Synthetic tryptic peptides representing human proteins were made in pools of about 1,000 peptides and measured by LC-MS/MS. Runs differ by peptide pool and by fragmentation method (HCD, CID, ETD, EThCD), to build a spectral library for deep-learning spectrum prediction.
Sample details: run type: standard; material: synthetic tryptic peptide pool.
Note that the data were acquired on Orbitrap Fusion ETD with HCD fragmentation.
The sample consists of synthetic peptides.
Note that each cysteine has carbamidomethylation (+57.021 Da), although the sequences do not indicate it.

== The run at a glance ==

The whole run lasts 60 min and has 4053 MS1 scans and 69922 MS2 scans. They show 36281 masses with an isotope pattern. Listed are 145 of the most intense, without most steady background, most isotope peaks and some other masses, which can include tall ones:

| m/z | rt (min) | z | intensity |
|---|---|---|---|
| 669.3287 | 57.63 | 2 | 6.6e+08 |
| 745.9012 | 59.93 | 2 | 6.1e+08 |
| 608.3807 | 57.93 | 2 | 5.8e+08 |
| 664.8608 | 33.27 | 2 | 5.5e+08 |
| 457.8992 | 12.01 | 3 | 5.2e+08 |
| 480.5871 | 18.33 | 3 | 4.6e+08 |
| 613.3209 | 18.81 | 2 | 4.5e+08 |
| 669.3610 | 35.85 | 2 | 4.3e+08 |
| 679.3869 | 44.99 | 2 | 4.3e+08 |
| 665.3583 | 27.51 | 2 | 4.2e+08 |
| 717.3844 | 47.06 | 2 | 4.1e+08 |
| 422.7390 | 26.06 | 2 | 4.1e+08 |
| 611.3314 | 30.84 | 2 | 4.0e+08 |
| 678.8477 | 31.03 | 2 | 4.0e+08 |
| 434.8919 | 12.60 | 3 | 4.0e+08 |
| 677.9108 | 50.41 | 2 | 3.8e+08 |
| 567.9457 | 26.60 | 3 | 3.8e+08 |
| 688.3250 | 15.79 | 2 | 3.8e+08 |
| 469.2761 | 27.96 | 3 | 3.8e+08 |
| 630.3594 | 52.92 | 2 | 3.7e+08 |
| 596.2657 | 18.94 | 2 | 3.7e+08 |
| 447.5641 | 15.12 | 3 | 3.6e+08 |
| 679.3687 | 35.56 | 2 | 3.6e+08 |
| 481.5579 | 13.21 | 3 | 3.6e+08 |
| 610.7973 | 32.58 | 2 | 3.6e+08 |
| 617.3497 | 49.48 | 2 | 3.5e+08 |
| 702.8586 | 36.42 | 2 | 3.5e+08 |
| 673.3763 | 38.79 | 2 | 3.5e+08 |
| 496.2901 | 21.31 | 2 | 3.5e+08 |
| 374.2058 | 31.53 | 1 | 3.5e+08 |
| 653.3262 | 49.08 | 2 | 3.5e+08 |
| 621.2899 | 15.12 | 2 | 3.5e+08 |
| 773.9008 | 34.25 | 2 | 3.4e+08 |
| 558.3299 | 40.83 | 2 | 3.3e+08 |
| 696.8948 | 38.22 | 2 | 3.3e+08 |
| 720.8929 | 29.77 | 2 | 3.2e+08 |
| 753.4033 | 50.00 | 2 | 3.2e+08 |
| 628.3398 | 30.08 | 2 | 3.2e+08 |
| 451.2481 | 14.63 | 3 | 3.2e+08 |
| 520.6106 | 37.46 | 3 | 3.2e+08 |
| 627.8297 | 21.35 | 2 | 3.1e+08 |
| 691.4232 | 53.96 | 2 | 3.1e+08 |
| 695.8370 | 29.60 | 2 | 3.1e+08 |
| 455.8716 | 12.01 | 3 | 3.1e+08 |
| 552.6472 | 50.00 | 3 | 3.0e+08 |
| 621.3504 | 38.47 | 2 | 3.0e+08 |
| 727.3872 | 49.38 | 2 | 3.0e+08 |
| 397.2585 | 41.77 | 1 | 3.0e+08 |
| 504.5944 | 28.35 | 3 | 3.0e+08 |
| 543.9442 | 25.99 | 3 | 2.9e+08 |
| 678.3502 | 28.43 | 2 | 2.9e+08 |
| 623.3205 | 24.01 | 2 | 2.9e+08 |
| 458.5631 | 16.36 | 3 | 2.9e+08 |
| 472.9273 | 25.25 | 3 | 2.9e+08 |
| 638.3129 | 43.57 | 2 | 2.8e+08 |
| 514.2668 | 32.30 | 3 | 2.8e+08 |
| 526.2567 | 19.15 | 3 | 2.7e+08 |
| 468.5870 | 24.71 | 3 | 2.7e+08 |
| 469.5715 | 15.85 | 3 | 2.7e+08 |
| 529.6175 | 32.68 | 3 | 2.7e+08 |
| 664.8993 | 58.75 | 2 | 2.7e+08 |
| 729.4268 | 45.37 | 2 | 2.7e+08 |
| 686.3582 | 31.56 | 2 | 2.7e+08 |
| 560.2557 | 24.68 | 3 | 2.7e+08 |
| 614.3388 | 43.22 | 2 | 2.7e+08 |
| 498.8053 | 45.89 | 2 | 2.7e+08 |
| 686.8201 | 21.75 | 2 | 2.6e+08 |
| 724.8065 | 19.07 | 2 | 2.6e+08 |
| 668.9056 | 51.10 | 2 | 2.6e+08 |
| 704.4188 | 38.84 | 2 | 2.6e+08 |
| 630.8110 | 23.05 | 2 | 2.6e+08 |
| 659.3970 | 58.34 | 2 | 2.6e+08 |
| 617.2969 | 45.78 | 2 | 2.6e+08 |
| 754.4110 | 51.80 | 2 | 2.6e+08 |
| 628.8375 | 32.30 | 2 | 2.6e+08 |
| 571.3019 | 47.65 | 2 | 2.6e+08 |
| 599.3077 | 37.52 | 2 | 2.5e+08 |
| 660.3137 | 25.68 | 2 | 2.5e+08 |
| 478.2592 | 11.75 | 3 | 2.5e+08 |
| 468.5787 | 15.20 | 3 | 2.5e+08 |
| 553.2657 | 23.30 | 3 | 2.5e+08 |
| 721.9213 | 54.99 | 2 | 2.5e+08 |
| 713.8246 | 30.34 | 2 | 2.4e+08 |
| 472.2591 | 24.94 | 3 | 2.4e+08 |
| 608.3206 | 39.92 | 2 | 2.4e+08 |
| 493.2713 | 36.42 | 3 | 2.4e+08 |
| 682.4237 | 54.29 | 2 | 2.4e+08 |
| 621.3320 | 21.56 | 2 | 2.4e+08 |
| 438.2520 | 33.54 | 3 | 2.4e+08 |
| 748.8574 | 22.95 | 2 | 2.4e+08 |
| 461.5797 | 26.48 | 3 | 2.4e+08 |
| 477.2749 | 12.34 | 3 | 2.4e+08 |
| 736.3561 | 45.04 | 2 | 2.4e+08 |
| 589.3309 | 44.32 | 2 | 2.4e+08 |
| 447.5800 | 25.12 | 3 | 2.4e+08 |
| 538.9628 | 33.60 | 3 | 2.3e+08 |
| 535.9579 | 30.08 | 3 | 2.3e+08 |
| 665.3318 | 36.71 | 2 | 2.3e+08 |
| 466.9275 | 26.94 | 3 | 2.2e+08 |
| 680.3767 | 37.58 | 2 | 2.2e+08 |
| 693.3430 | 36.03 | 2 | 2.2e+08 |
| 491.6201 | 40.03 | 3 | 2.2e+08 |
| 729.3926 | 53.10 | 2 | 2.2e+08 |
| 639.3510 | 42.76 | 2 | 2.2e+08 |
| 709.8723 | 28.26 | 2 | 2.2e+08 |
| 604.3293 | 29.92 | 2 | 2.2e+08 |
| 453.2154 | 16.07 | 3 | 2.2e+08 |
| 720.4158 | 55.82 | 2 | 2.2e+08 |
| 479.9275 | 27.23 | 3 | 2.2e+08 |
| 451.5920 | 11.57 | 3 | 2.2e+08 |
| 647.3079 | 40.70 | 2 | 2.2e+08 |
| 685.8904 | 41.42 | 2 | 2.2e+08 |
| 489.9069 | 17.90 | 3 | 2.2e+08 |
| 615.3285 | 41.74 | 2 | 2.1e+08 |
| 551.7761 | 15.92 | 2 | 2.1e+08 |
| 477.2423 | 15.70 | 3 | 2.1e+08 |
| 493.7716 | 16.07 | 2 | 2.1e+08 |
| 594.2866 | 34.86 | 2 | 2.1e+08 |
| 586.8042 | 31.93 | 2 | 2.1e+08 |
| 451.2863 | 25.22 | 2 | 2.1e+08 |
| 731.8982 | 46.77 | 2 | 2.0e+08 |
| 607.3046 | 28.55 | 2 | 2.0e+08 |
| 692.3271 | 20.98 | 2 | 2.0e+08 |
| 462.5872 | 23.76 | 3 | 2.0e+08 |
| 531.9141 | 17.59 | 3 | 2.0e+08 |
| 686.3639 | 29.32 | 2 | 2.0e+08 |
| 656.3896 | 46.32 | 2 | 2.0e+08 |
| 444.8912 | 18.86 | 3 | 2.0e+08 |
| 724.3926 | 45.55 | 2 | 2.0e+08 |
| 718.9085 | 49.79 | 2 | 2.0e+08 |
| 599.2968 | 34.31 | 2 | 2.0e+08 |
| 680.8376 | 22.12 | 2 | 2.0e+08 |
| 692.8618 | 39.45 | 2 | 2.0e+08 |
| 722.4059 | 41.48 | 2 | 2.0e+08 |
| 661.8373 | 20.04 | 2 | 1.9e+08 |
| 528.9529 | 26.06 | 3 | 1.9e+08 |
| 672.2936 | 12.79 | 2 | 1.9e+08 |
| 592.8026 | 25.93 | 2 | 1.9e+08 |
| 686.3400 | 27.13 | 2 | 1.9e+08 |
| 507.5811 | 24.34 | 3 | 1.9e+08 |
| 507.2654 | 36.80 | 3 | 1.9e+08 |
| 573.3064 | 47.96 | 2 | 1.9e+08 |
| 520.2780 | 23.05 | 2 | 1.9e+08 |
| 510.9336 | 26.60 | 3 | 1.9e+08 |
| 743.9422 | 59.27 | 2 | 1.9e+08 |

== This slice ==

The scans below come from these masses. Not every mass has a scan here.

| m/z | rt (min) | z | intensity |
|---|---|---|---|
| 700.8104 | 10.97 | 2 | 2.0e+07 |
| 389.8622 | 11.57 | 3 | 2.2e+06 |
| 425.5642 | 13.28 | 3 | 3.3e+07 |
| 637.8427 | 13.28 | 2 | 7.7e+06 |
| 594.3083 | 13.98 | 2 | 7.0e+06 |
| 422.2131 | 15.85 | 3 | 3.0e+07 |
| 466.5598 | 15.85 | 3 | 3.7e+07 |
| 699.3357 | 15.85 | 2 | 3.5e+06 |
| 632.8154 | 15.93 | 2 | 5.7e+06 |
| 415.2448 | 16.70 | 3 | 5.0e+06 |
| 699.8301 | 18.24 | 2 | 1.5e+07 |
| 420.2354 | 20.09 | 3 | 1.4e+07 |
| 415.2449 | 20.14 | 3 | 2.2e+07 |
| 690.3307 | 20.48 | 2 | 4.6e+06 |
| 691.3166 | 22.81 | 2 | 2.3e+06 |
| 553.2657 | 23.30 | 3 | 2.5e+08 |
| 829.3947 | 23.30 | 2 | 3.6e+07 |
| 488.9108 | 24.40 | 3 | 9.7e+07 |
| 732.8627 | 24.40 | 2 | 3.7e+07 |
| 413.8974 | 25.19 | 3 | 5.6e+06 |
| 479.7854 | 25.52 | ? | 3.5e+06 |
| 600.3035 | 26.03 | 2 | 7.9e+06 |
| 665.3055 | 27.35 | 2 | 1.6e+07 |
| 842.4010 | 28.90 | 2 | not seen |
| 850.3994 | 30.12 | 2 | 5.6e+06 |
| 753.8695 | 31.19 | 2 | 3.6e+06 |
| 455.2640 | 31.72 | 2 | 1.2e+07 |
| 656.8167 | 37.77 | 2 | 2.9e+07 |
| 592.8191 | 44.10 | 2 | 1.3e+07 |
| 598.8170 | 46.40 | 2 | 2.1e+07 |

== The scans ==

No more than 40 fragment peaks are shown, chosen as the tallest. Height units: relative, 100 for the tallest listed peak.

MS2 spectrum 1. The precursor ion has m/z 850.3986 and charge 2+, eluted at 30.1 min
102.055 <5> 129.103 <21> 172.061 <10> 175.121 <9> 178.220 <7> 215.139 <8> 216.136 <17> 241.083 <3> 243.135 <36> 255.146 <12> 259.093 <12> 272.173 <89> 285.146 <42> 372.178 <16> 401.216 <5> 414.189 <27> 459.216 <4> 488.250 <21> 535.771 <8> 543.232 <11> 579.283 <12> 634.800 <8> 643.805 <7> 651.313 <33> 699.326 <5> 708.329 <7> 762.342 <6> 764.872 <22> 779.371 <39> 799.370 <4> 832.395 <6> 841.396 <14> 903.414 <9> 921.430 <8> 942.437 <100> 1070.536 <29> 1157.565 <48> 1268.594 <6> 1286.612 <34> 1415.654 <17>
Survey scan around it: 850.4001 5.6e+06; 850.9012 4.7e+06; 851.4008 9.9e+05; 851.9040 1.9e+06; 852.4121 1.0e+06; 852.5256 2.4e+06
Matched peaks: 175.121 y1 +R, 272.173 y2 +P, 401.216 y3 +E, 488.250 y4 +S, 651.313 y5 +Y, 779.371 y6 +Q, 942.437 y7 +Y, 1070.536 y8 +K, 535.771 y8^2, 1157.565 y9 +S, 579.283 y9^2, 1286.612 y10 +E, 643.805 y10^2, 1415.654 y11 +E, 708.329 y11^2, 764.872 y12^2 +L, 172.061 b1 +[Acetyl]-E, 285.146 b2 +L, 414.189 b3 +E, 543.232 b4 +E, 921.430 b7 +SKY, 255.146 y2-NH3, 762.342 y6-NH3, 1268.594 y10-H2O, 634.800 y10-H2O^2, 699.326 y11-H2O^2, 903.414 b7-H2O, 841.396 precursor-H2O^2, 215.139 LE-CO internal, 216.136 SK internal, 241.083 EE-H2O internal, 243.135 LE internal, 259.093 EE internal, 372.178 LEE internal, 459.216 LEES internal, 102.055 Imm-E
Shortlist:
#1 [Acetyl]-ELEESKYQYSEPR (0.90)

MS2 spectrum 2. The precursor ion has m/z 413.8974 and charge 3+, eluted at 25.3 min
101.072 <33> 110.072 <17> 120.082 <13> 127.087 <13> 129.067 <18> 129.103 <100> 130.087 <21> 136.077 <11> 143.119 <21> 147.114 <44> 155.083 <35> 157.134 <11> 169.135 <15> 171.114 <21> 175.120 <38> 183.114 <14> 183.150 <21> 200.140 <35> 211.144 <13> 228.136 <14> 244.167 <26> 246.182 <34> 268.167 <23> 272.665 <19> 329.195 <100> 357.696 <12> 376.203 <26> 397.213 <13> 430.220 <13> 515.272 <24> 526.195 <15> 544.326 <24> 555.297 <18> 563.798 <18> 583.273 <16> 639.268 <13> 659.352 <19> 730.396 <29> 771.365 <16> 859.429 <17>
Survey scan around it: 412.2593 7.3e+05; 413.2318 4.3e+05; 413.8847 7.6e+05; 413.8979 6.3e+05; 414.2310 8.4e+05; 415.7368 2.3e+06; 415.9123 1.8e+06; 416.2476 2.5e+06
Matched peaks: 175.120 y1 +R, 329.195 y3 +PG, 544.326 y5 +SK, 272.665 y5^2, 659.352 y6 +D, 730.396 y7 +A, 859.429 y8 +E, 430.220 y8^2, 515.272 y10^2 +GL, 563.798 y11^2 +P, 376.203 y11^3, 211.144 b2 +LP, 268.167 b3 +G, 183.150 a2, 397.213 PGLE internal, 583.273 PGLEAD internal
Shortlist:
#1 LPGLEADSKPGR (0.99)

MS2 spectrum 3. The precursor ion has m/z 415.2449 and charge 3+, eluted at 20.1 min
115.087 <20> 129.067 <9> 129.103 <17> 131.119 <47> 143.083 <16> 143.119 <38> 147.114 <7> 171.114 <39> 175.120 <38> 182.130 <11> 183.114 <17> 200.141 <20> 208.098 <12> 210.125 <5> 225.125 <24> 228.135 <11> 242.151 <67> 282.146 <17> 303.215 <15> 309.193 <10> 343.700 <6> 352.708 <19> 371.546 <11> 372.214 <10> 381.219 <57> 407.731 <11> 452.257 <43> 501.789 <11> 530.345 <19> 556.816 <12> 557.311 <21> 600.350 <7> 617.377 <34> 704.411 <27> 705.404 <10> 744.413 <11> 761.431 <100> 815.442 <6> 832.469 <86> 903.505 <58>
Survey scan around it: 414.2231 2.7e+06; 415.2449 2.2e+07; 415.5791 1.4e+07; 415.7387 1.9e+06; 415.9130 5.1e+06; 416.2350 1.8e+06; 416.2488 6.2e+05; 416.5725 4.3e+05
Matched peaks: 175.120 y1 +R, 303.215 y2 +K, 530.345 y4 +NL, 617.377 y5 +S, 309.193 y5^2, 704.411 y6 +S, 352.708 y6^2, 761.431 y7 +G, 381.219 y7^2, 832.469 y8 +A, 903.505 y9 +A, 452.257 y9^2, 501.789 y10^2 +V, 242.151 b2 +IQ, 200.141 y3-NH3^2, 600.350 y5-NH3, 343.700 y6-H2O^2, 372.214 y7-H2O^2, 815.442 y8-NH3, 407.731 y8-H2O^2, 556.816 y11-H2O^2, 557.311 y11-NH3^2, 225.125 b2-NH3, 115.087 AA-CO internal, 129.067 AG internal, 143.083 AA internal, 143.119 VA-CO internal, 171.114 VA internal, 228.135 QV internal, 705.404 y6 isotope
Shortlist:
#1 IQVAAGSSNLKR (0.99)

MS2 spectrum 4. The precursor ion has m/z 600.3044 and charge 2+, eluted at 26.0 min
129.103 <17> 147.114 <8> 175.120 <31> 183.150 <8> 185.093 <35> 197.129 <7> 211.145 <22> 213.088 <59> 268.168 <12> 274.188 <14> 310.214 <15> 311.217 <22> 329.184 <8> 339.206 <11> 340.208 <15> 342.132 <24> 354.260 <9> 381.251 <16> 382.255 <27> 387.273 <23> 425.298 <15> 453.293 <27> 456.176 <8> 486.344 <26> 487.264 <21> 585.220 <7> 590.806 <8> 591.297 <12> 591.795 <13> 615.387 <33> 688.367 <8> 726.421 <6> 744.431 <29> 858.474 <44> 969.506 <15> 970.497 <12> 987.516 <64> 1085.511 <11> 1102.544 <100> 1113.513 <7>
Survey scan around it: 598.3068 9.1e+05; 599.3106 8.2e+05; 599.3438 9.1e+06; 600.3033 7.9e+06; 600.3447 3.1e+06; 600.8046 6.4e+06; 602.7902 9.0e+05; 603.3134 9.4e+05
Matched peaks: 175.120 y1 +R, 274.188 y2 +V, 387.273 y3 +I, 486.344 y4 +V, 615.387 y5 +E, 744.431 y6 +E, 858.474 y7 +N, 987.516 y8 +E, 1102.544 y9 +D, 213.088 b2 +PD, 342.132 b3 +E, 456.176 b4 +N, 585.220 b5 +E, 726.421 y6-H2O, 969.506 y8-H2O, 970.497 y8-NH3, 1085.511 y9-NH3, 185.093 a2, 591.297 precursor-H2O^2, 591.795 precursor-NH3^2
Shortlist:
#1 PDENEEVIVR (0.99)

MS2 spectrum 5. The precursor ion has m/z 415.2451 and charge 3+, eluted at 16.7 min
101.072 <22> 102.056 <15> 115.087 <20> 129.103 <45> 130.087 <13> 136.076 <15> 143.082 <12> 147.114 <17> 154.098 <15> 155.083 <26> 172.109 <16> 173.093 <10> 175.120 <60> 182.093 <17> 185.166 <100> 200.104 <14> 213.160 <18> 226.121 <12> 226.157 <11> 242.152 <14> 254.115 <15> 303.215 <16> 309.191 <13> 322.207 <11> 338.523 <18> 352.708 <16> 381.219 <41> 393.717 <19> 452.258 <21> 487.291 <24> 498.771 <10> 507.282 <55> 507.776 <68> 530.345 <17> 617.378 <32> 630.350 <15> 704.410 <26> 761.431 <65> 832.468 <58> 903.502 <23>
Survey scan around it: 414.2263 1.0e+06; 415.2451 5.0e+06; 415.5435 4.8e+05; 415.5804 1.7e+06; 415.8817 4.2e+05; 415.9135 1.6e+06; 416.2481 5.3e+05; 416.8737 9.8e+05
Same precursor as scan 3, but 3 min earlier. The peaks in common include scan 3's y5^2, y6, y6^2, y7, y7^2, y8, y9 and y9^2.
Matched peaks: 175.120 y1 +R, 303.215 y2 +K, 530.345 y4 +NL, 617.378 y5 +S, 309.191 y5^2, 704.410 y6 +S, 352.708 y6^2, 761.431 y7 +G, 381.219 y7^2, 832.468 y8 +A, 903.502 y9 +A, 452.258 y9^2, 242.152 b2 +IQ, 200.104 AAG internal, 101.072 Imm-Q
Shortlist:
#1 IQVAAGSSNLKR (0.99)

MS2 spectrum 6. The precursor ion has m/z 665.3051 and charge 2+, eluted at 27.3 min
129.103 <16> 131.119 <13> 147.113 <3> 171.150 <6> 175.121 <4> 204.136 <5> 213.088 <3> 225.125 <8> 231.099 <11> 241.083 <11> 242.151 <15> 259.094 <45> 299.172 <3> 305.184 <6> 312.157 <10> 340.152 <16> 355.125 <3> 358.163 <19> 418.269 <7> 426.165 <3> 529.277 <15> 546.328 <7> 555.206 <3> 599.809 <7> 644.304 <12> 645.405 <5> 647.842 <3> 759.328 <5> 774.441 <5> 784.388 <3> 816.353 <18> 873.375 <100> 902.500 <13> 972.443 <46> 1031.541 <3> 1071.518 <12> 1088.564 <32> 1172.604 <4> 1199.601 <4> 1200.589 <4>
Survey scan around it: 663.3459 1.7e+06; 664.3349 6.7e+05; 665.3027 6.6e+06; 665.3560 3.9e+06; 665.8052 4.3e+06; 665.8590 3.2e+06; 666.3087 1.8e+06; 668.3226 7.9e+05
Matched peaks: 175.121 y1 +R, 529.277 y5, 644.304 y6 +D, 759.328 y7 +D, 816.353 y8 +G, 873.375 y9 +G, 972.443 y10 +V, 1071.518 y11 +V, 259.094 b2 +EE, 358.163 b3 +V, 241.083 b2-H2O, 340.152 b3-H2O, 231.099 a2
Shortlist:
#1 EEVVGGDDSD[Dehydrated]GLR (0.55)
#2 EEVVGGDDS[Dehydrated]DGLR (0.35)
#3 anything else (0.10)
Too few site-determining ions to place the modification firmly.

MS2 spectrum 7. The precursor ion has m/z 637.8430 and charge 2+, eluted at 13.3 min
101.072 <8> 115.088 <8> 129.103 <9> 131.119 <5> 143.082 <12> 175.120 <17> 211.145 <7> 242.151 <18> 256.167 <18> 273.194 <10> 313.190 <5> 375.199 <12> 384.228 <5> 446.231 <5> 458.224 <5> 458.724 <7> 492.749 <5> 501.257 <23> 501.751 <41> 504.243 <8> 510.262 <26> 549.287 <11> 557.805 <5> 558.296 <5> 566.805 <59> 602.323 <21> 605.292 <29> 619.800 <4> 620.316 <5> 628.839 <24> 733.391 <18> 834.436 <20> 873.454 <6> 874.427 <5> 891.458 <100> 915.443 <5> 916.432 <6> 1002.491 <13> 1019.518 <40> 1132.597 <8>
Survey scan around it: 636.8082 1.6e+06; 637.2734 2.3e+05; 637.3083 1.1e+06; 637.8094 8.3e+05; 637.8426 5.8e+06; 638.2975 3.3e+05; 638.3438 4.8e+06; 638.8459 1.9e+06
Matched peaks: 175.120 y1 +R, 375.199 y3 +AE, 504.243 y4 +E, 605.292 y5 +T, 733.391 y6 +K, 834.436 y7 +T, 891.458 y8 +G, 446.231 y8^2, 1019.518 y9 +Q, 510.262 y9^2, 1132.597 y10 +L, 566.805 y10^2, 602.323 y11^2 +A, 143.082 b2 +AA, 256.167 b3 +L, 384.228 b4 +Q, 873.454 y8-H2O, 874.427 y8-NH3, 1002.491 y9-NH3, 501.257 y9-H2O^2, 501.751 y9-NH3^2, 558.296 y10-NH3^2, 115.088 a2, 628.839 precursor-H2O^2, 242.151 LQ internal, 313.190 ALQ internal, 101.072 Imm-Q
Shortlist:
#1 AALQGTKTEAER (0.99)

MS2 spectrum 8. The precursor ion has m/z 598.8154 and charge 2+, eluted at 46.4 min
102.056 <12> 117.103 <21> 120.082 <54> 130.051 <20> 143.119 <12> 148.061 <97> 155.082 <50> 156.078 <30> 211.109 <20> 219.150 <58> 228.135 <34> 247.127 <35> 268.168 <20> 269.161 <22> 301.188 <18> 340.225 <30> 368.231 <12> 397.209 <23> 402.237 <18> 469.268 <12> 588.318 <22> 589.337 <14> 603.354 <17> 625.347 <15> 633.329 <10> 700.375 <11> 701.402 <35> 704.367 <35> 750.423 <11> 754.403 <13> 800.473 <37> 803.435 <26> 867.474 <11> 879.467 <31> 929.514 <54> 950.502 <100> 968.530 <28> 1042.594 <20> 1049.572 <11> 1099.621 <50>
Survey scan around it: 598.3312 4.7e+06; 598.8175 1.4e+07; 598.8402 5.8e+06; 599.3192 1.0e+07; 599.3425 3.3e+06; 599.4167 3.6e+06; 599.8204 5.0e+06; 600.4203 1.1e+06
Matched peaks: 148.061 y1 +E, 603.354 b5, 750.423 b6 +F, 879.467 b7 +E, 950.502 b8 +A, 1049.572 b9 +V, 130.051 y1-H2O, 219.150 a2, 102.056 Imm-E, 120.082 Imm-F
Shortlist:
#1 FVDKLFEAVE (0.99)

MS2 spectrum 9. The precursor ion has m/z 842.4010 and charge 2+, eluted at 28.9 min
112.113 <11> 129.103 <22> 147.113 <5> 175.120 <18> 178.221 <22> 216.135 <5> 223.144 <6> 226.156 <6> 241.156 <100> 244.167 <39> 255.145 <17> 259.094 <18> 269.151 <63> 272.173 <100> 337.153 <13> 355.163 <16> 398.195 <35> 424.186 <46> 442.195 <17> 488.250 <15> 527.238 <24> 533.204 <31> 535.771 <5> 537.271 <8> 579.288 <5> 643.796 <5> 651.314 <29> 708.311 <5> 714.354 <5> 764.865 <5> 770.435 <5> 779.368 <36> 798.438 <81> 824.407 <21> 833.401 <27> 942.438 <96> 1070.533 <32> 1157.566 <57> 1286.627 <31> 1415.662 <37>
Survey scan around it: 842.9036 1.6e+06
Against scan 1, this peptide measures about 16.00 Da lighter. Recurring here: scan 1's y6, y7, y8, y8^2, y9, y9^2, y11 and y12^2. Shifted by that mass: that scan's b2 to 269.151, b3 to 398.195, b4 to 527.238.
Matched peaks: 175.120 y1 +R, 272.173 y2 +P, 488.250 y4 +SE, 651.314 y5 +Y, 779.368 y6 +Q, 942.438 y7 +Y, 1070.533 y8 +K, 535.771 y8^2, 1157.566 y9 +S, 579.288 y9^2, 1415.662 y11 +EE, 764.865 y12^2 +L, 269.151 b2 +[Delta:H(2)C(2)]-EL, 398.195 b3 +E, 527.238 b4 +E, 255.145 y2-NH3, 241.156 a2, 833.401 precursor-H2O^2, 216.135 SK internal, 259.094 EE internal
Shortlist:
#1 [Delta:H(2)C(2)]-ELEESKYQYSEPR (0.90)

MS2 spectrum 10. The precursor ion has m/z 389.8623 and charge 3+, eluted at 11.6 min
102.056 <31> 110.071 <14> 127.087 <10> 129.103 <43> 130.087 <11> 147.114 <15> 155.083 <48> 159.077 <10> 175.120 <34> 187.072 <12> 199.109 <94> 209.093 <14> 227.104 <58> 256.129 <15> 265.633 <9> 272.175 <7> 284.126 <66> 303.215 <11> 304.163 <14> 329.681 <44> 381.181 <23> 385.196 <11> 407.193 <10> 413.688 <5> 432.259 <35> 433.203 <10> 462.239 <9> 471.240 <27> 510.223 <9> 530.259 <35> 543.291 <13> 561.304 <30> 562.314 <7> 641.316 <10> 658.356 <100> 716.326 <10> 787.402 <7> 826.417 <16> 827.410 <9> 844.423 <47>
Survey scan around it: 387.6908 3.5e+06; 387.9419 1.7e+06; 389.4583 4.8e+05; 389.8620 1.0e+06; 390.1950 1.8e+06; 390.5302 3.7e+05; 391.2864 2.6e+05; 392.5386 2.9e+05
Matched peaks: 147.114 y1 +K, 303.215 y2 +R, 432.259 y3 +E, 561.304 y4 +E, 658.356 y5 +P, 329.681 y5^2, 787.402 y6 +E, 844.423 y7 +G, 471.240 y8^2 +P, 227.104 b2 +PE, 381.181 b4 +PG, 510.223 b5 +E, 129.103 y1-H2O, 130.087 y1-NH3, 543.291 y4-H2O, 385.196 y6-H2O^2, 826.417 y7-H2O, 462.239 y8-H2O^2, 209.093 b2-H2O, 199.109 a2, 127.087 PG-CO internal, 155.083 PG internal, 159.077 GE-CO internal, 187.072 GE internal, 284.126 EPG internal, 102.056 Imm-E, 562.314 y4 isotope, 827.410 y7-H2O isotope
Shortlist:
#1 PEPGEPEERK (0.99)

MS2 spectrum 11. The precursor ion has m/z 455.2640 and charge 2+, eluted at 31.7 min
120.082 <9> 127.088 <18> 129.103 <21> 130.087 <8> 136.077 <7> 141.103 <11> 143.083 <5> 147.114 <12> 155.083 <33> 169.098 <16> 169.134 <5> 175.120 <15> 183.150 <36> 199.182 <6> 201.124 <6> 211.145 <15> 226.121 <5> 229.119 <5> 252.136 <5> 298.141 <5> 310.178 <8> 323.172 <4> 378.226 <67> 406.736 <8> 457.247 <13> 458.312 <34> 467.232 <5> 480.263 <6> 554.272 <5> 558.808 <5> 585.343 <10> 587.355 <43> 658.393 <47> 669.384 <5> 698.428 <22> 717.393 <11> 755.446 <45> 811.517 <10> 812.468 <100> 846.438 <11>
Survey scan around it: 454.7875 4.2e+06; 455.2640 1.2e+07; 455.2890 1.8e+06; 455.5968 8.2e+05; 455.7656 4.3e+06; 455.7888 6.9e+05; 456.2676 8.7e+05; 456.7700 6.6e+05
Matched peaks: 175.120 y1 +R, 458.312 y4 +GLL, 587.355 y5 +E, 658.393 y6 +A, 755.446 y7 +P, 378.226 y7^2, 812.468 y8 +G, 406.736 y8^2, 155.083 b2 +PG, 252.136 b3 +P, 323.172 b4 +A, 717.393 b8-H2O, 127.088 a2, 141.103 PA-CO internal, 169.098 PA internal, 226.121 GPA internal, 298.141 PAE internal
Shortlist:
#1 PGPAEGLLR (0.99)

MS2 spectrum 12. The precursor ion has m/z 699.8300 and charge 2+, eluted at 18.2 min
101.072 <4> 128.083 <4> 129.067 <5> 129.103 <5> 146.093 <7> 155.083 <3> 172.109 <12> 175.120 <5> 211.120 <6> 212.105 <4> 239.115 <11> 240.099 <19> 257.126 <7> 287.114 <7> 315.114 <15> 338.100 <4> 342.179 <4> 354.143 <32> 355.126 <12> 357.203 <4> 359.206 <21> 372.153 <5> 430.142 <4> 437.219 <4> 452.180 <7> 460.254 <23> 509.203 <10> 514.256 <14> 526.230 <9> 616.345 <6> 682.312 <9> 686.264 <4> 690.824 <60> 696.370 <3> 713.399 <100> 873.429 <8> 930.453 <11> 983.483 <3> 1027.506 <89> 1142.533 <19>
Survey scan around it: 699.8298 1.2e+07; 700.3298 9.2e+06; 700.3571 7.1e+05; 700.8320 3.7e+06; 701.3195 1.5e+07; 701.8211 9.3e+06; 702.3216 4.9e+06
Matched peaks: 175.120 y1 +R, 359.206 y3 +PS, 460.254 y4 +T, 616.345 y6 +GV, 713.399 y7 +P, 357.203 y7^2, 873.429 y8 +C, 437.219 y8^2, 930.453 y9 +G, 1027.506 y10 +P, 514.256 y10^2, 1142.533 y11 +D, 257.126 b2 +QQ, 372.153 b3 +D, 526.230 b5 +PG, 686.264 b6 +C, 342.179 y3-NH3, 696.370 y7-NH3, 239.115 b2-H2O, 240.099 b2-NH3, 354.143 b3-H2O, 355.126 b3-NH3, 452.180 b4-NH3, 509.203 b5-NH3, 101.072 a1, 690.824 precursor-H2O^2, 155.083 PG internal, 315.114 PGC internal, 430.142 DPGC internal
Shortlist:
#1 QQDPGCPGVTPSR (0.99)

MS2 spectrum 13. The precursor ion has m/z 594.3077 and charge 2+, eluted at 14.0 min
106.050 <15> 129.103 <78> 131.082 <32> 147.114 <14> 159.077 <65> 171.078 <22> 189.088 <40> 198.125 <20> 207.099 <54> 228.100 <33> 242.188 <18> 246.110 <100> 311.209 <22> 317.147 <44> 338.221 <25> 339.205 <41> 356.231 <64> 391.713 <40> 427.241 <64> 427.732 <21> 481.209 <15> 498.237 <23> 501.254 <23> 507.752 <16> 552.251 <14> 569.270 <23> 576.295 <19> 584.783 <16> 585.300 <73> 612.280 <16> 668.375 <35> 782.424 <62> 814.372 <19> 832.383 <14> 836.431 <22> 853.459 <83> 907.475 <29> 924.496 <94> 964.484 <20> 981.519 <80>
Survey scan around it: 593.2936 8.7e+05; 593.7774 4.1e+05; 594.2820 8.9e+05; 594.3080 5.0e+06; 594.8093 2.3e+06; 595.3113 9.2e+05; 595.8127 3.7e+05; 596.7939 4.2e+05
Matched peaks: 106.050 y1 +S, 207.099 y2 +T, 832.383 y9, 242.188 b2 +KL, 356.231 b3 +N, 668.375 b6 +PSQ, 782.424 b7 +N, 391.713 b7^2, 853.459 b8 +A, 924.496 b9 +A, 981.519 b10 +G, 189.088 y2-H2O, 246.110 y3-H2O, 317.147 y4-H2O, 814.372 y9-H2O, 338.221 b3-H2O, 339.205 b3-NH3, 836.431 b8-NH3, 907.475 b9-NH3, 964.484 b10-NH3, 585.300 precursor-H2O^2, 131.082 GT-CO internal, 159.077 GT internal, 498.237 PSQNA internal, 569.270 PSQNAA internal
Shortlist:
#1 KLNPSQNAAGTS (0.99)

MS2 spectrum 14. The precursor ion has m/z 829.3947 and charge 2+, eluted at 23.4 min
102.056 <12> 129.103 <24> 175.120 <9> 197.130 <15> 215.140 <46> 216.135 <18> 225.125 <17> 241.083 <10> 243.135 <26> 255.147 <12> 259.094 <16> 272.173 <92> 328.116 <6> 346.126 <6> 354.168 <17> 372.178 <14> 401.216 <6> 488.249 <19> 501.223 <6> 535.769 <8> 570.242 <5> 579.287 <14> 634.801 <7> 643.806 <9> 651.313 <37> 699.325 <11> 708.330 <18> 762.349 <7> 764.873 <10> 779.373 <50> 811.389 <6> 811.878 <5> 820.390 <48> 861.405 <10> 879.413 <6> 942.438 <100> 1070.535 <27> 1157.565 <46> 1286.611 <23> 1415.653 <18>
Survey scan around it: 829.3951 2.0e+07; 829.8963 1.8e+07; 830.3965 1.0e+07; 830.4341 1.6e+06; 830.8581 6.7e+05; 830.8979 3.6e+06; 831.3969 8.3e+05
Relative to scan 9, the neutral mass is about 26.01 Da lighter. Shared peaks include scan 9's y6, y7, y8, y8^2, y9, y9^2, y11 and y12^2. Moved by the same mass: that scan's b2 to 243.135, b3 to 372.178, b4 to 501.223.
Matched peaks: 175.120 y1 +R, 272.173 y2 +P, 401.216 y3 +E, 488.249 y4 +S, 651.313 y5 +Y, 779.373 y6 +Q, 942.438 y7 +Y, 1070.535 y8 +K, 535.769 y8^2, 1157.565 y9 +S, 579.287 y9^2, 1286.611 y10 +E, 643.806 y10^2, 1415.653 y11 +E, 708.330 y11^2, 764.873 y12^2 +L, 243.135 b2 +EL, 372.178 b3 +E, 501.223 b4 +E, 879.413 b7 +SKY, 255.147 y2-NH3, 762.349 y6-NH3, 634.801 y10-H2O^2, 225.125 b2-H2O, 354.168 b3-H2O, 570.242 b5-H2O, 699.325 b6-NH3, 861.405 b7-H2O, 102.056 a1, 215.140 a2, 820.390 precursor-H2O^2, 216.135 SK internal, 241.083 EE-H2O internal, 259.094 EE internal, 328.116 EES-H2O internal, 346.126 EES internal
Shortlist:
#1 ELEESKYQYSEPR (0.99)

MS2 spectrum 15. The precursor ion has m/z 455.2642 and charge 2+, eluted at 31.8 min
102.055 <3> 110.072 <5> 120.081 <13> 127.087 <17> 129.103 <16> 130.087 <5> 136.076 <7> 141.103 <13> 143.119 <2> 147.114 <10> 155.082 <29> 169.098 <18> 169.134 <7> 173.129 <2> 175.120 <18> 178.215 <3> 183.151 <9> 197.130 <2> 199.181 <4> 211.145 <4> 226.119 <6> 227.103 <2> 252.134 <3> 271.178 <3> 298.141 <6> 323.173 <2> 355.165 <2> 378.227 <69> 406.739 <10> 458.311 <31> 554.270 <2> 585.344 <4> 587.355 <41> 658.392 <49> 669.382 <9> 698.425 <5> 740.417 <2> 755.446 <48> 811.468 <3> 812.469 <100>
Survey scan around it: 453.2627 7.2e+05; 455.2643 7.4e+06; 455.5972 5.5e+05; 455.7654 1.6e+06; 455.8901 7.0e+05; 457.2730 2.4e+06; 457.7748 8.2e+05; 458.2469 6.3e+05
Same precursor as scan 11 and at about the same time. Shared peaks include scan 11's y1, y4, y5, y6, y7, y7^2, y8 and y8^2.
Matched peaks: 175.120 y1 +R, 458.311 y4 +GLL, 587.355 y5 +E, 658.392 y6 +A, 755.446 y7 +P, 378.227 y7^2, 812.469 y8 +G, 406.739 y8^2, 155.082 b2 +PG, 252.134 b3 +P, 323.173 b4 +A, 271.178 y2-NH3, 127.087 a2, 141.103 PA-CO internal, 169.098 PA internal, 226.119 GPA internal, 298.141 PAE internal, 355.165 GPAE internal, 102.055 Imm-E
Shortlist:
#1 PGPAEGLLR (0.99)

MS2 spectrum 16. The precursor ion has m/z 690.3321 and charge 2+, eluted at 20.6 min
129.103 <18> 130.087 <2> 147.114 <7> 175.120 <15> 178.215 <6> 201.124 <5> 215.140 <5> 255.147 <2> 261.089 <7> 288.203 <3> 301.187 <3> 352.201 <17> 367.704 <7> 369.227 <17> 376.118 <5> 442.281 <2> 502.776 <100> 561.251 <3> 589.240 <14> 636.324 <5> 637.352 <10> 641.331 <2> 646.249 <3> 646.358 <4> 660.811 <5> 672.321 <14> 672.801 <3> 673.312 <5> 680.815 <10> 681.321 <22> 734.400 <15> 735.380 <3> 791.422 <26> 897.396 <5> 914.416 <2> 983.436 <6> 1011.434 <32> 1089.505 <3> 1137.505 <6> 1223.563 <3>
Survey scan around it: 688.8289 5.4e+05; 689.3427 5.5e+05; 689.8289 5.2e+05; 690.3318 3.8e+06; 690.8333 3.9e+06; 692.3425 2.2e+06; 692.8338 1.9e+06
Matched peaks: 175.120 y1 +R, 369.227 y3 +PP, 637.352 y6 +PGN, 734.400 y7 +P, 367.704 y7^2, 791.422 y8 +G, 502.776 y10^2 +GR, 261.089 b2 +YD[Dehydrated], 376.118 b3 +D, 589.240 b5 +GR, 897.396 b9, 1011.434 b10 +N, 255.147 y2-NH3, 352.201 y3-NH3, 561.251 a5, 983.436 a10, 681.321 precursor-H2O^2
Shortlist:
#1 YD[Dehydrated]DGRGPPGNPPR (0.80)
#2 YDD[Dehydrated]GRGPPGNPPR (0.05)
#3 anything else (0.15)
Too few site-determining ions to place the modification firmly.

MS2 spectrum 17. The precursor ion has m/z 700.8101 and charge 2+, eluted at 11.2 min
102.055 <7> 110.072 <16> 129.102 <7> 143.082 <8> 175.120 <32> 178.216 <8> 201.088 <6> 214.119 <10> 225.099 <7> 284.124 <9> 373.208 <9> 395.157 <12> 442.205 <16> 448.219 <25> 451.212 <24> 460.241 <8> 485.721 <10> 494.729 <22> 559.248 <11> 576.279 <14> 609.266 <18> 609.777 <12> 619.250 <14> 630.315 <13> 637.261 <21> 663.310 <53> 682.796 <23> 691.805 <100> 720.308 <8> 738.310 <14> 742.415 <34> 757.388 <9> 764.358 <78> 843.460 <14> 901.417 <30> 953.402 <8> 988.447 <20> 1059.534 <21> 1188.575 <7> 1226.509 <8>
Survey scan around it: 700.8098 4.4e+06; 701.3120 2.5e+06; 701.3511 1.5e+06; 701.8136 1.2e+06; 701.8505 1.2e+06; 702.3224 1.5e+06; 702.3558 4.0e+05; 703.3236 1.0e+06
Matched peaks: 175.120 y1 +R, 448.219 y4 +GTD, 576.279 y5 +Q, 663.310 y6 +S, 764.358 y7 +T, 901.417 y8 +H, 451.212 y8^2, 988.447 y9 +S, 494.729 y9^2, 559.248 y10^2 +E, 609.777 y11^2 +T, 284.124 b3 +[Gln->pyro-Glu]-QAT, 637.261 b6 +ESH, 738.310 b7 +T, 953.402 b9 +SQ, 1226.509 b12 +GTD, 442.205 y8-H2O^2, 485.721 y9-H2O^2, 395.157 b4-H2O, 619.250 b6-H2O, 609.266 a6, 691.805 precursor-H2O^2, 225.099 SH internal, 102.055 Imm-E, 110.072 Imm-H
Shortlist:
#1 [Gln->pyro-Glu]-QATESHTSQGTDR (0.99)

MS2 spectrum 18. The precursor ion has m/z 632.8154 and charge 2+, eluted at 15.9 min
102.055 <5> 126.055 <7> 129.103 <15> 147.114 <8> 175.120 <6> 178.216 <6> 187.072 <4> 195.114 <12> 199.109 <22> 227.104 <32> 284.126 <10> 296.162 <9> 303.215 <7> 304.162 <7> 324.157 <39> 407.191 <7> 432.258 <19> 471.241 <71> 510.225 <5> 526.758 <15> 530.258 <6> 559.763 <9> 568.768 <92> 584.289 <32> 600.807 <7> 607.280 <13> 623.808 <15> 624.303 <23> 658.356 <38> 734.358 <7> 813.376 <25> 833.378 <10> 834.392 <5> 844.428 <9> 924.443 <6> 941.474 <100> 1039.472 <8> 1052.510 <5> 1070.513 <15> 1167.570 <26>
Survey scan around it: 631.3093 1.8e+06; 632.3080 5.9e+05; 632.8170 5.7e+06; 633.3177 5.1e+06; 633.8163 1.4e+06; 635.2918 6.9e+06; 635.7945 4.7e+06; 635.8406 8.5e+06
Relative to scan 10, this peptide measures about 97.05 Da heavier. Recurring here: scan 10's y1, y2, y3, y5, y7 and y8^2. Shifted by that mass: scan 10's b2 to 324.157 (b3 here), b5 to 607.280 (b6 here).
Matched peaks: 147.114 y1 +K, 303.215 y2 +R, 432.258 y3 +E, 658.356 y5 +PE, 844.428 y7 +GE, 941.474 y8 +P, 471.241 y8^2, 1070.513 y9 +E, 1167.570 y10 +P, 584.289 y10^2, 195.114 b2 +PP, 324.157 b3 +E, 607.280 b6 +PGE, 833.378 b8 +PE, 559.763 b10^2 +ER, 129.103 y1-H2O, 924.443 y8-NH3, 1052.510 y9-H2O, 526.758 y9-H2O^2, 296.162 a3, 623.808 precursor-H2O^2, 624.303 precursor-NH3^2, 187.072 GE internal, 199.109 PE-CO internal, 227.104 PE internal, 284.126 EPG internal, 510.225 PEPGE internal, 102.055 Imm-E, 834.392 b8 isotope
Shortlist:
#1 PPEPGEPEERK (0.99)

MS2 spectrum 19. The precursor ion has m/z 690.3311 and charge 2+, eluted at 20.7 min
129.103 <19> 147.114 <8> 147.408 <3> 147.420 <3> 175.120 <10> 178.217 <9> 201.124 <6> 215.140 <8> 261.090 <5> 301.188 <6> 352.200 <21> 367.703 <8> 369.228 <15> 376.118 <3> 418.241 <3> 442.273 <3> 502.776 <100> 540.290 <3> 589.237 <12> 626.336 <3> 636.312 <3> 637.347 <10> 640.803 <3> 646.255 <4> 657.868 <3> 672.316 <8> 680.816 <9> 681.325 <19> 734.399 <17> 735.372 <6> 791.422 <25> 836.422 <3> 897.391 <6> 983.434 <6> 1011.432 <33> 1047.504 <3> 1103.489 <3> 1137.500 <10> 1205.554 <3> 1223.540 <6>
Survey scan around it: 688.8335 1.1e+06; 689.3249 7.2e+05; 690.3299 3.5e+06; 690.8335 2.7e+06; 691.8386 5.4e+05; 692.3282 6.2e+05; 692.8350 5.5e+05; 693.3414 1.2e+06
Matched peaks: 175.120 y1 +R, 369.228 y3 +PP, 540.290 y5 +GN, 637.347 y6 +P, 734.399 y7 +P, 367.703 y7^2, 791.422 y8 +G, 502.776 y10^2 +GR, 261.090 b2 +YD[Dehydrated], 376.118 b3 +D, 589.237 b5 +GR, 646.255 b6 +G, 897.391 b9 +PPG, 1011.432 b10 +N, 1205.554 b12 +PP, 352.200 y3-NH3, 983.434 a10, 681.325 precursor-H2O^2
Shortlist:
#1 YD[Dehydrated]DGRGPPGNPPR (0.80)
#2 YDD[Dehydrated]GRGPPGNPPR (0.05)
#3 anything else (0.15)
Too few site-determining ions to place the modification firmly.

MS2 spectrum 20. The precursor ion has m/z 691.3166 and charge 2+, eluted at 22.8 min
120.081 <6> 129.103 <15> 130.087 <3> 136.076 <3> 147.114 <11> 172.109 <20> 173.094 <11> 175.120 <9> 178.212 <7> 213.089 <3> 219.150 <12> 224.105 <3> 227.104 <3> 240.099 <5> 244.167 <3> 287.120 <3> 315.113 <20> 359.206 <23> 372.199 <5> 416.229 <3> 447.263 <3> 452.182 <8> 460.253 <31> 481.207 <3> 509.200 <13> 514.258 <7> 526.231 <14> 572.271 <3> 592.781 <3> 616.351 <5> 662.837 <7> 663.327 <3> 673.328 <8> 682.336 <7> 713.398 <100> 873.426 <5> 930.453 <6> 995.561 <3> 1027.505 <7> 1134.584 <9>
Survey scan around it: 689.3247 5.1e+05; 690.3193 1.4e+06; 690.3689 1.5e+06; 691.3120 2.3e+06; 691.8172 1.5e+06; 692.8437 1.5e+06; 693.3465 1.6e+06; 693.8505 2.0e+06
Against scan 12, this peptide measures about 17.03 Da lighter. Shared peaks include that scan's y3, y4, y6, y7, y8, y9, y10 and y10^2. Shifted by that mass: scan 12's b2 to 240.099, b5 to 509.200.
Matched peaks: 175.120 y1 +R, 359.206 y3 +PS, 460.253 y4 +T, 616.351 y6 +GV, 713.398 y7 +P, 873.426 y8 +C, 930.453 y9 +G, 1027.505 y10 +P, 514.258 y10^2, 240.099 b2 +[Gln->pyro-Glu]-QQ, 452.182 b4 +DP, 509.200 b5 +G, 481.207 a5, 213.089 DP internal, 315.113 PGC internal
Shortlist:
#1 [Gln->pyro-Glu]-QQDPGCPGVTPSR (0.99)

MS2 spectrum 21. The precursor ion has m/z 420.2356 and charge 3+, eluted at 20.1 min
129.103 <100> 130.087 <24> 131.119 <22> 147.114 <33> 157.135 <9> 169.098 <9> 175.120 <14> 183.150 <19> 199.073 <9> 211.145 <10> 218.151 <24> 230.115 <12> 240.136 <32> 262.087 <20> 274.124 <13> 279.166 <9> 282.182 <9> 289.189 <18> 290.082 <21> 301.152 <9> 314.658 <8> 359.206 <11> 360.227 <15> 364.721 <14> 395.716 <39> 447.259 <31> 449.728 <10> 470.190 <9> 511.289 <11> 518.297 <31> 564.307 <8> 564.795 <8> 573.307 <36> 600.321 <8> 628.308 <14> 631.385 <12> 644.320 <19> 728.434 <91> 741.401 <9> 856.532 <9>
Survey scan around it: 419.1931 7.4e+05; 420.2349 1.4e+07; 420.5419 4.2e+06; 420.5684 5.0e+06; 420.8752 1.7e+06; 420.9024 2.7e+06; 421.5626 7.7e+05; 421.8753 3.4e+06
Matched peaks: 147.114 y1 +K, 218.151 y2 +A, 289.189 y3 +A, 360.227 y4 +A, 447.259 y5 +S, 518.297 y6 +A, 631.385 y7 +L, 728.434 y8 +P, 364.721 y8^2, 856.532 y9 +K, 573.307 y11^2 +CE, 274.124 b2 +LC, 314.658 b5^2 +EKP, 741.401 b6 +L, 129.103 y1-H2O, 130.087 y1-NH3, 564.307 y11-H2O^2, 564.795 y11-NH3^2, 183.150 PL-CO internal, 211.145 PL internal, 230.115 ASA internal, 262.087 CE-CO internal, 282.182 PLA internal, 290.082 CE internal, 301.152 ASAA internal, 511.289 PLASAA internal
Shortlist:
#1 LCEKPLASAAAK (0.99)

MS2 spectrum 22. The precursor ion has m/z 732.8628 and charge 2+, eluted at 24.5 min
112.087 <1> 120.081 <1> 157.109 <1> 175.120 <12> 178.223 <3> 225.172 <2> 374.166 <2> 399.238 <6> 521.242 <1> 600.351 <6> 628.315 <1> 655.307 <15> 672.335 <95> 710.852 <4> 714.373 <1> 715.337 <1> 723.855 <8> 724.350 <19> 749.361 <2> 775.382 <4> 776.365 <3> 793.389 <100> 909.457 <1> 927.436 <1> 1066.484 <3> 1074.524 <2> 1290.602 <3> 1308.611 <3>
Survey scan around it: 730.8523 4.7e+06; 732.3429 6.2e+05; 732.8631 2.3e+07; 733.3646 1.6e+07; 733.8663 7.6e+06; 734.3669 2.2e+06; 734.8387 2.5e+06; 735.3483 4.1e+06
Matched peaks: 175.120 y1 +R, 793.389 y7, 1066.484 y10 +GTD, 1308.611 y12 +LE, 399.238 b3 +RLE, 672.335 b6 +GTD, 1074.524 b10, 1290.602 b12 +SE, 157.109 y1-H2O, 374.166 y3-NH3, 521.242 y4-NH3, 775.382 y7-H2O, 776.365 y7-NH3, 655.307 b6-NH3, 723.855 precursor-H2O^2, 724.350 precursor-NH3^2, 112.087 Imm-R-NH3, 120.081 Imm-F
Shortlist:
#1 RLEGTDPGTFSER (0.99)

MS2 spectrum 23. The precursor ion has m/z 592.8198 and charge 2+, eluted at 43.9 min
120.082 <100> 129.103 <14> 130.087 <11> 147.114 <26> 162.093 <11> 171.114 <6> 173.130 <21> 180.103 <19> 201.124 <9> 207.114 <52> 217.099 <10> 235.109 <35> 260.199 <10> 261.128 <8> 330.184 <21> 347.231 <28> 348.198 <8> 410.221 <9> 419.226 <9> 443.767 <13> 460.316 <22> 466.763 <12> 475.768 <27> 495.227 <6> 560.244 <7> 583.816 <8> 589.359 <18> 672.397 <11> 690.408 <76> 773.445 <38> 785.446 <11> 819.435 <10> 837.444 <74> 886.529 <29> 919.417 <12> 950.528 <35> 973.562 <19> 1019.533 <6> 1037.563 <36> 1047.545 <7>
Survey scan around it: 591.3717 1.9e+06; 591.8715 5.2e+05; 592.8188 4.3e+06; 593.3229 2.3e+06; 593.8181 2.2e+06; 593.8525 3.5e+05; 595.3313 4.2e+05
Matched peaks: 147.114 y1 +K, 260.199 y2 +I, 347.231 y3 +S, 460.316 y4 +L, 589.359 y5 +E, 690.408 y6 +T, 837.444 y7 +M[Oxidation], 419.226 y7^2, 950.528 y8 +L, 475.768 y8^2, 1037.563 y9 +S, 235.109 b2 +FS, 348.198 b3 +L, 495.227 b4 +M[Oxidation], 129.103 y1-H2O, 130.087 y1-NH3, 672.397 y6-H2O, 773.445 y7-CH4SO, 819.435 y7-H2O, 410.221 y7-H2O^2, 886.529 y8-CH4SO, 443.767 y8-CH4SO^2, 466.763 y8-H2O^2, 973.562 y9-CH4SO, 217.099 b2-H2O, 330.184 b3-H2O, 207.114 a2, 583.816 precursor-H2O^2, 173.130 SL-CO internal, 201.124 SL internal, 261.128 LM[Oxidation] internal, 120.082 Imm-F
Shortlist:
#1 FSLM[Oxidation]TELSIK (0.99)

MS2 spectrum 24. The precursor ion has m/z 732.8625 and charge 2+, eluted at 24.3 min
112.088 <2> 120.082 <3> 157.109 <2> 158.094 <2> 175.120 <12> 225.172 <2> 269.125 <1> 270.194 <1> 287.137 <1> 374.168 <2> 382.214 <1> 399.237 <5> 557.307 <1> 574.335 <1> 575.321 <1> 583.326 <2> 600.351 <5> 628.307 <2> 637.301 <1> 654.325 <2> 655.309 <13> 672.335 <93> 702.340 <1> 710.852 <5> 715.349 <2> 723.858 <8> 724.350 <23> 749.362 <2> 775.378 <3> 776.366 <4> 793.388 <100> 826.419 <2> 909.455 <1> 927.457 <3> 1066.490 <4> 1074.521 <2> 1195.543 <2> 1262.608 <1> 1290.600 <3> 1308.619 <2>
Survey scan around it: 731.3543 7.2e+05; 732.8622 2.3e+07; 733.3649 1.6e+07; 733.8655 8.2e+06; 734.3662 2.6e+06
The same precursor as scan 22 and at about the same time. Recurring here: scan 22's b3, b6, b10, b12, y1, y7, y10 and y12.
Matched peaks: 175.120 y1 +R, 793.388 y7, 1066.490 y10 +GTD, 1195.543 y11 +E, 1308.619 y12 +L, 270.194 b2 +RL, 399.237 b3 +E, 557.307 b5 +GT, 672.335 b6 +D, 826.419 b8 +PG, 927.457 b9 +T, 1074.521 b10 +F, 1290.600 b12 +SE, 157.109 y1-H2O, 158.094 y1-NH3, 287.137 y2-NH3, 374.168 y3-NH3, 775.378 y7-H2O, 776.366 y7-NH3, 382.214 b3-NH3, 654.325 b6-H2O, 655.309 b6-NH3, 909.455 b9-H2O, 1262.608 a12, 723.858 precursor-H2O^2, 724.350 precursor-NH3^2, 112.088 Imm-R-NH3, 120.082 Imm-F
Shortlist:
#1 RLEGTDPGTFSER (0.99)

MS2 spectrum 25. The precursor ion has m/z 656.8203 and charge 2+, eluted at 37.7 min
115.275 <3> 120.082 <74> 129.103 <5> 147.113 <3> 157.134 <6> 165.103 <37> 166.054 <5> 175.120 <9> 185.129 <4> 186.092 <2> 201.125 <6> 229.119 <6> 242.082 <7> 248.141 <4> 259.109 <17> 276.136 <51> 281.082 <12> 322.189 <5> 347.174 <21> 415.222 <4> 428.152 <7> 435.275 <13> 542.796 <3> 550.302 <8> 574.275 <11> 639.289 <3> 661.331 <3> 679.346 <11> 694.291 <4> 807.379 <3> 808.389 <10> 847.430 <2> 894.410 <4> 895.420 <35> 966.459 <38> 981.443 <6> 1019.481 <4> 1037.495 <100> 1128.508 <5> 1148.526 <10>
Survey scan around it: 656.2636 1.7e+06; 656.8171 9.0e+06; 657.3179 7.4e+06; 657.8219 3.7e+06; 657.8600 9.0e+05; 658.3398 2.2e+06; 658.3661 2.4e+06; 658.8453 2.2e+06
Matched peaks: 175.120 y1 +R, 322.189 y2 +F, 435.275 y3 +I, 550.302 y4 +D, 679.346 y5 +E, 808.389 y6 +E, 895.420 y7 +S, 966.459 y8 +A, 1037.495 y9 +A, 276.136 b2 +FQ, 347.174 b3 +A, 661.331 y5-H2O, 1019.481 y9-H2O, 1148.526 y10-NH3, 574.275 y10-H2O^2, 259.109 b2-NH3, 248.141 a2, 201.125 DI-CO internal, 229.119 DI internal, 120.082 Imm-F
Shortlist:
#1 FQAASEEDIFR (0.90)

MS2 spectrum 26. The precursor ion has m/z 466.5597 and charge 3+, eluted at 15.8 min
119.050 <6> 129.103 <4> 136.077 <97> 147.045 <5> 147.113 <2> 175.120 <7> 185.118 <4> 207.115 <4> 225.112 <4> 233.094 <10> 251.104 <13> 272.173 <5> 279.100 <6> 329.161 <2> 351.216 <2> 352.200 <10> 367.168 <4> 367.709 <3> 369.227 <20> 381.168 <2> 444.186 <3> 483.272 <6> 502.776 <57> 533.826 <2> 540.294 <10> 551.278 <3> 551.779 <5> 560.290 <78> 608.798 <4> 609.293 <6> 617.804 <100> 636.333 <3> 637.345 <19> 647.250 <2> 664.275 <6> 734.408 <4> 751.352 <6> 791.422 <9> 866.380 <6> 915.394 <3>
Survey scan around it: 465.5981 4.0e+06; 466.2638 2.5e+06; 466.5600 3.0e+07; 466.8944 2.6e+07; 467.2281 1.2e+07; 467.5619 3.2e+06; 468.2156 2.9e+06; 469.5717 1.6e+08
Matched peaks: 175.120 y1 +R, 272.173 y2 +P, 369.227 y3 +P, 185.118 y3^2, 483.272 y4 +N, 540.294 y5 +G, 637.345 y6 +P, 791.422 y8 +GP, 502.776 y10^2 +GR, 560.290 y11^2 +D, 617.804 y12^2 +D, 279.100 b2 +YD, 664.275 b6, 381.168 b7^2 +P, 915.394 b9 +PG, 351.216 y3-H2O, 352.200 y3-NH3, 551.779 y11-NH3^2, 608.798 y12-H2O^2, 609.293 y12-NH3^2, 647.250 b6-NH3, 251.104 a2, 329.161 DGR internal, 444.186 DDGR internal, 136.077 Imm-Y
Shortlist:
#1 YDDGRGPPGNPPR (0.99)

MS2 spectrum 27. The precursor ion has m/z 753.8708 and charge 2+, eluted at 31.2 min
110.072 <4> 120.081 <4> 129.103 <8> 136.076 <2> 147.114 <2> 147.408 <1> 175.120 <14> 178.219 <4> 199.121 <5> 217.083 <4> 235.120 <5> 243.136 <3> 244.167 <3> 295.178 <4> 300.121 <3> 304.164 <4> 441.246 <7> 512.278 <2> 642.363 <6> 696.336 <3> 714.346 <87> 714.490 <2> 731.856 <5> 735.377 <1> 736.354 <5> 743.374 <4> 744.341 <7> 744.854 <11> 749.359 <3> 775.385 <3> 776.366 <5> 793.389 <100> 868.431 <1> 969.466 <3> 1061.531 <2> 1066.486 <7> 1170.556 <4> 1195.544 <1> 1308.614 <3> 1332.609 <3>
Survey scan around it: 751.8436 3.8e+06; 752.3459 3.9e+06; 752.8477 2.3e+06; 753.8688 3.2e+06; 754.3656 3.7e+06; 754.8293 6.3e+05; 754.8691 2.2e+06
Relative to scan 22, this peptide measures about 42.02 Da heavier. Recurring here: that scan's y1, y7, y10 and y12. Moved by the same mass: that scan's b3 to 441.246, b6 to 714.346, b12 to 1332.609.
Matched peaks: 175.120 y1 +R, 304.164 y2 +E, 696.336 y6, 793.389 y7 +P, 1066.486 y10 +GTD, 1195.544 y11 +E, 1308.614 y12 +L, 199.121 b1 +[Acetyl]-R, 441.246 b3 +LE, 714.346 b6 +GTD, 868.431 b8 +PG, 969.466 b9 +T, 1332.609 b12 +FSE, 775.385 y7-H2O, 776.366 y7-NH3, 295.178 b2-NH3, 744.854 precursor-H2O^2, 217.083 TD internal, 243.136 LE internal, 120.081 Imm-F
Shortlist:
#1 [Acetyl]-RLEGTDPGTFSER (0.85)
#2 anything else (0.15)

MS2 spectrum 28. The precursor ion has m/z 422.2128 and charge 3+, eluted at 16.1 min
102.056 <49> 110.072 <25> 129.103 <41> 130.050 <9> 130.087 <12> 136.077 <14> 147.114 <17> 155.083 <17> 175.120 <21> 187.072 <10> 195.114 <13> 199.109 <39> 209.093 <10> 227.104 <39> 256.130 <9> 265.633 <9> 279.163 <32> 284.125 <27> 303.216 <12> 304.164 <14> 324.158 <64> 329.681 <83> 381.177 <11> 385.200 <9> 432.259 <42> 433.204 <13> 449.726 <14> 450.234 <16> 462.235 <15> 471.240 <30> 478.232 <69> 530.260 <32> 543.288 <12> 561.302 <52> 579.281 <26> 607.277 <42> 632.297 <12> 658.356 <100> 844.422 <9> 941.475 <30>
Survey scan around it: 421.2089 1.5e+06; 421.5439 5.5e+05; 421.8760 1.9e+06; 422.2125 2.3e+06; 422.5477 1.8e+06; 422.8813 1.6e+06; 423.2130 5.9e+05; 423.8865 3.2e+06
The same neutral mass as scan 18, at another charge and at about the same time. The peaks in common include scan 18's b6, y1, y2, y3, y5, y7, y8 and y8^2.
Matched peaks: 147.114 y1 +K, 303.216 y2 +R, 432.259 y3 +E, 561.302 y4 +E, 658.356 y5 +P, 329.681 y5^2, 844.422 y7 +GE, 941.475 y8 +P, 471.240 y8^2, 195.114 b2 +PP, 324.158 b3 +E, 478.232 b5 +PG, 607.277 b6 +E, 129.103 y1-H2O, 130.087 y1-NH3, 543.288 y4-H2O, 385.200 y6-H2O^2, 462.235 y8-H2O^2, 450.234 a5, 579.281 a6, 155.083 PG internal, 187.072 GE internal, 199.109 PE-CO internal, 209.093 PE-H2O internal, 227.104 PE internal, 284.125 EPG internal, 381.177 PEPG internal, 102.056 Imm-E
Shortlist:
#1 PPEPGEPEERK (0.99)

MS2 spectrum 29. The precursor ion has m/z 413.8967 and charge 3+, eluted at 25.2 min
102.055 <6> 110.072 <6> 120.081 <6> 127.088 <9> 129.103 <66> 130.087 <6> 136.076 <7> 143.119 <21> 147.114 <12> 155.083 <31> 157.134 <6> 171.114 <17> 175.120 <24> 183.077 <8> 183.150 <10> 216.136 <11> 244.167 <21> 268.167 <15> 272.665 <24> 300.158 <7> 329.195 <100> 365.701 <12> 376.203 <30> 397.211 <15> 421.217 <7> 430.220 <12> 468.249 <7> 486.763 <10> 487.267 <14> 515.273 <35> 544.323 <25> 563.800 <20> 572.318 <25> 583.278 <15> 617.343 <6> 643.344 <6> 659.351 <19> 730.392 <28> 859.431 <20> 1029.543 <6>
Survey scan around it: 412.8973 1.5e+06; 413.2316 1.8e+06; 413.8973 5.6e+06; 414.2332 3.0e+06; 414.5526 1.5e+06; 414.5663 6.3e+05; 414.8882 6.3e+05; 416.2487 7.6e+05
The same precursor as scan 2 and at about the same time. Recurring here: that scan's y5^2, y6, y7, y8, y8^2, y10^2, y11^2 and y11^3.
Matched peaks: 175.120 y1 +R, 329.195 y3 +PG, 544.323 y5 +SK, 272.665 y5^2, 659.351 y6 +D, 730.392 y7 +A, 365.701 y7^2, 859.431 y8 +E, 430.220 y8^2, 486.763 y9^2 +L, 1029.543 y10 +G, 515.273 y10^2, 563.800 y11^2 +P, 376.203 y11^3, 268.167 b3 +LPG, 421.217 y8-H2O^2, 183.150 a2, 127.088 PG-CO internal, 143.119 GL-CO internal, 155.083 PG internal, 171.114 GL internal, 216.136 SK internal, 300.158 GLE internal, 397.211 PGLE internal, 468.249 PGLEA internal, 583.278 PGLEAD internal, 102.055 Imm-E
Shortlist:
#1 LPGLEADSKPGR (0.99)

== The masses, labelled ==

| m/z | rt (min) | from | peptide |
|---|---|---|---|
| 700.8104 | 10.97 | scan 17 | [Gln->pyro-Glu]-QATESHTSQGTDR |
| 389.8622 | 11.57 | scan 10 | PEPGEPEERK |
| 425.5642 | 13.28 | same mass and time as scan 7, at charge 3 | AALQGTKTEAER |
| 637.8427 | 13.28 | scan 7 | AALQGTKTEAER |
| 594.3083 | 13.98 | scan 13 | KLNPSQNAAGTS |
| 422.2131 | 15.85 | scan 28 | PPEPGEPEERK |
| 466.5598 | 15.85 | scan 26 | YDDGRGPPGNPPR |
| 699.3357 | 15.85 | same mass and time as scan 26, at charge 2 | YDDGRGPPGNPPR |
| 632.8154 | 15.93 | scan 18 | PPEPGEPEERK |
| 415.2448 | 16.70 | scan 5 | IQVAAGSSNLKR |
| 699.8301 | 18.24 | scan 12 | QQDPGCPGVTPSR |
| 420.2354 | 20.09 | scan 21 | LCEKPLASAAAK |
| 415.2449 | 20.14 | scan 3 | IQVAAGSSNLKR |
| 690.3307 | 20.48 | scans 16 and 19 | YD[Dehydrated]DGRGPPGNPPR (site uncertain) |
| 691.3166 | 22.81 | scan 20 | [Gln->pyro-Glu]-QQDPGCPGVTPSR |
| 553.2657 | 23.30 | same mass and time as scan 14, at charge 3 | ELEESKYQYSEPR |
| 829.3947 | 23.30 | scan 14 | ELEESKYQYSEPR |
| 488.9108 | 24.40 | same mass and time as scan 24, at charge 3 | RLEGTDPGTFSER |
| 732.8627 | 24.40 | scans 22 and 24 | RLEGTDPGTFSER |
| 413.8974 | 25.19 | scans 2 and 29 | LPGLEADSKPGR |
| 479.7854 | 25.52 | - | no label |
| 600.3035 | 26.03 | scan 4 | PDENEEVIVR |
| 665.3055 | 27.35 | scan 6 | EEVVGGDDSD[Dehydrated]GLR (site uncertain) |
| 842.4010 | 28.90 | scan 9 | [Delta:H(2)C(2)]-ELEESKYQYSEPR |
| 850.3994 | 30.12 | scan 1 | [Acetyl]-ELEESKYQYSEPR |
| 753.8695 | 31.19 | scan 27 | [Acetyl]-RLEGTDPGTFSER |
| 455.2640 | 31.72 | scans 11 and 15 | PGPAEGLLR |
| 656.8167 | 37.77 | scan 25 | FQAASEEDIFR |
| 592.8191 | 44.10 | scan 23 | FSLM[Oxidation]TELSIK |
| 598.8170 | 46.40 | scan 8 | FVDKLFEAVE |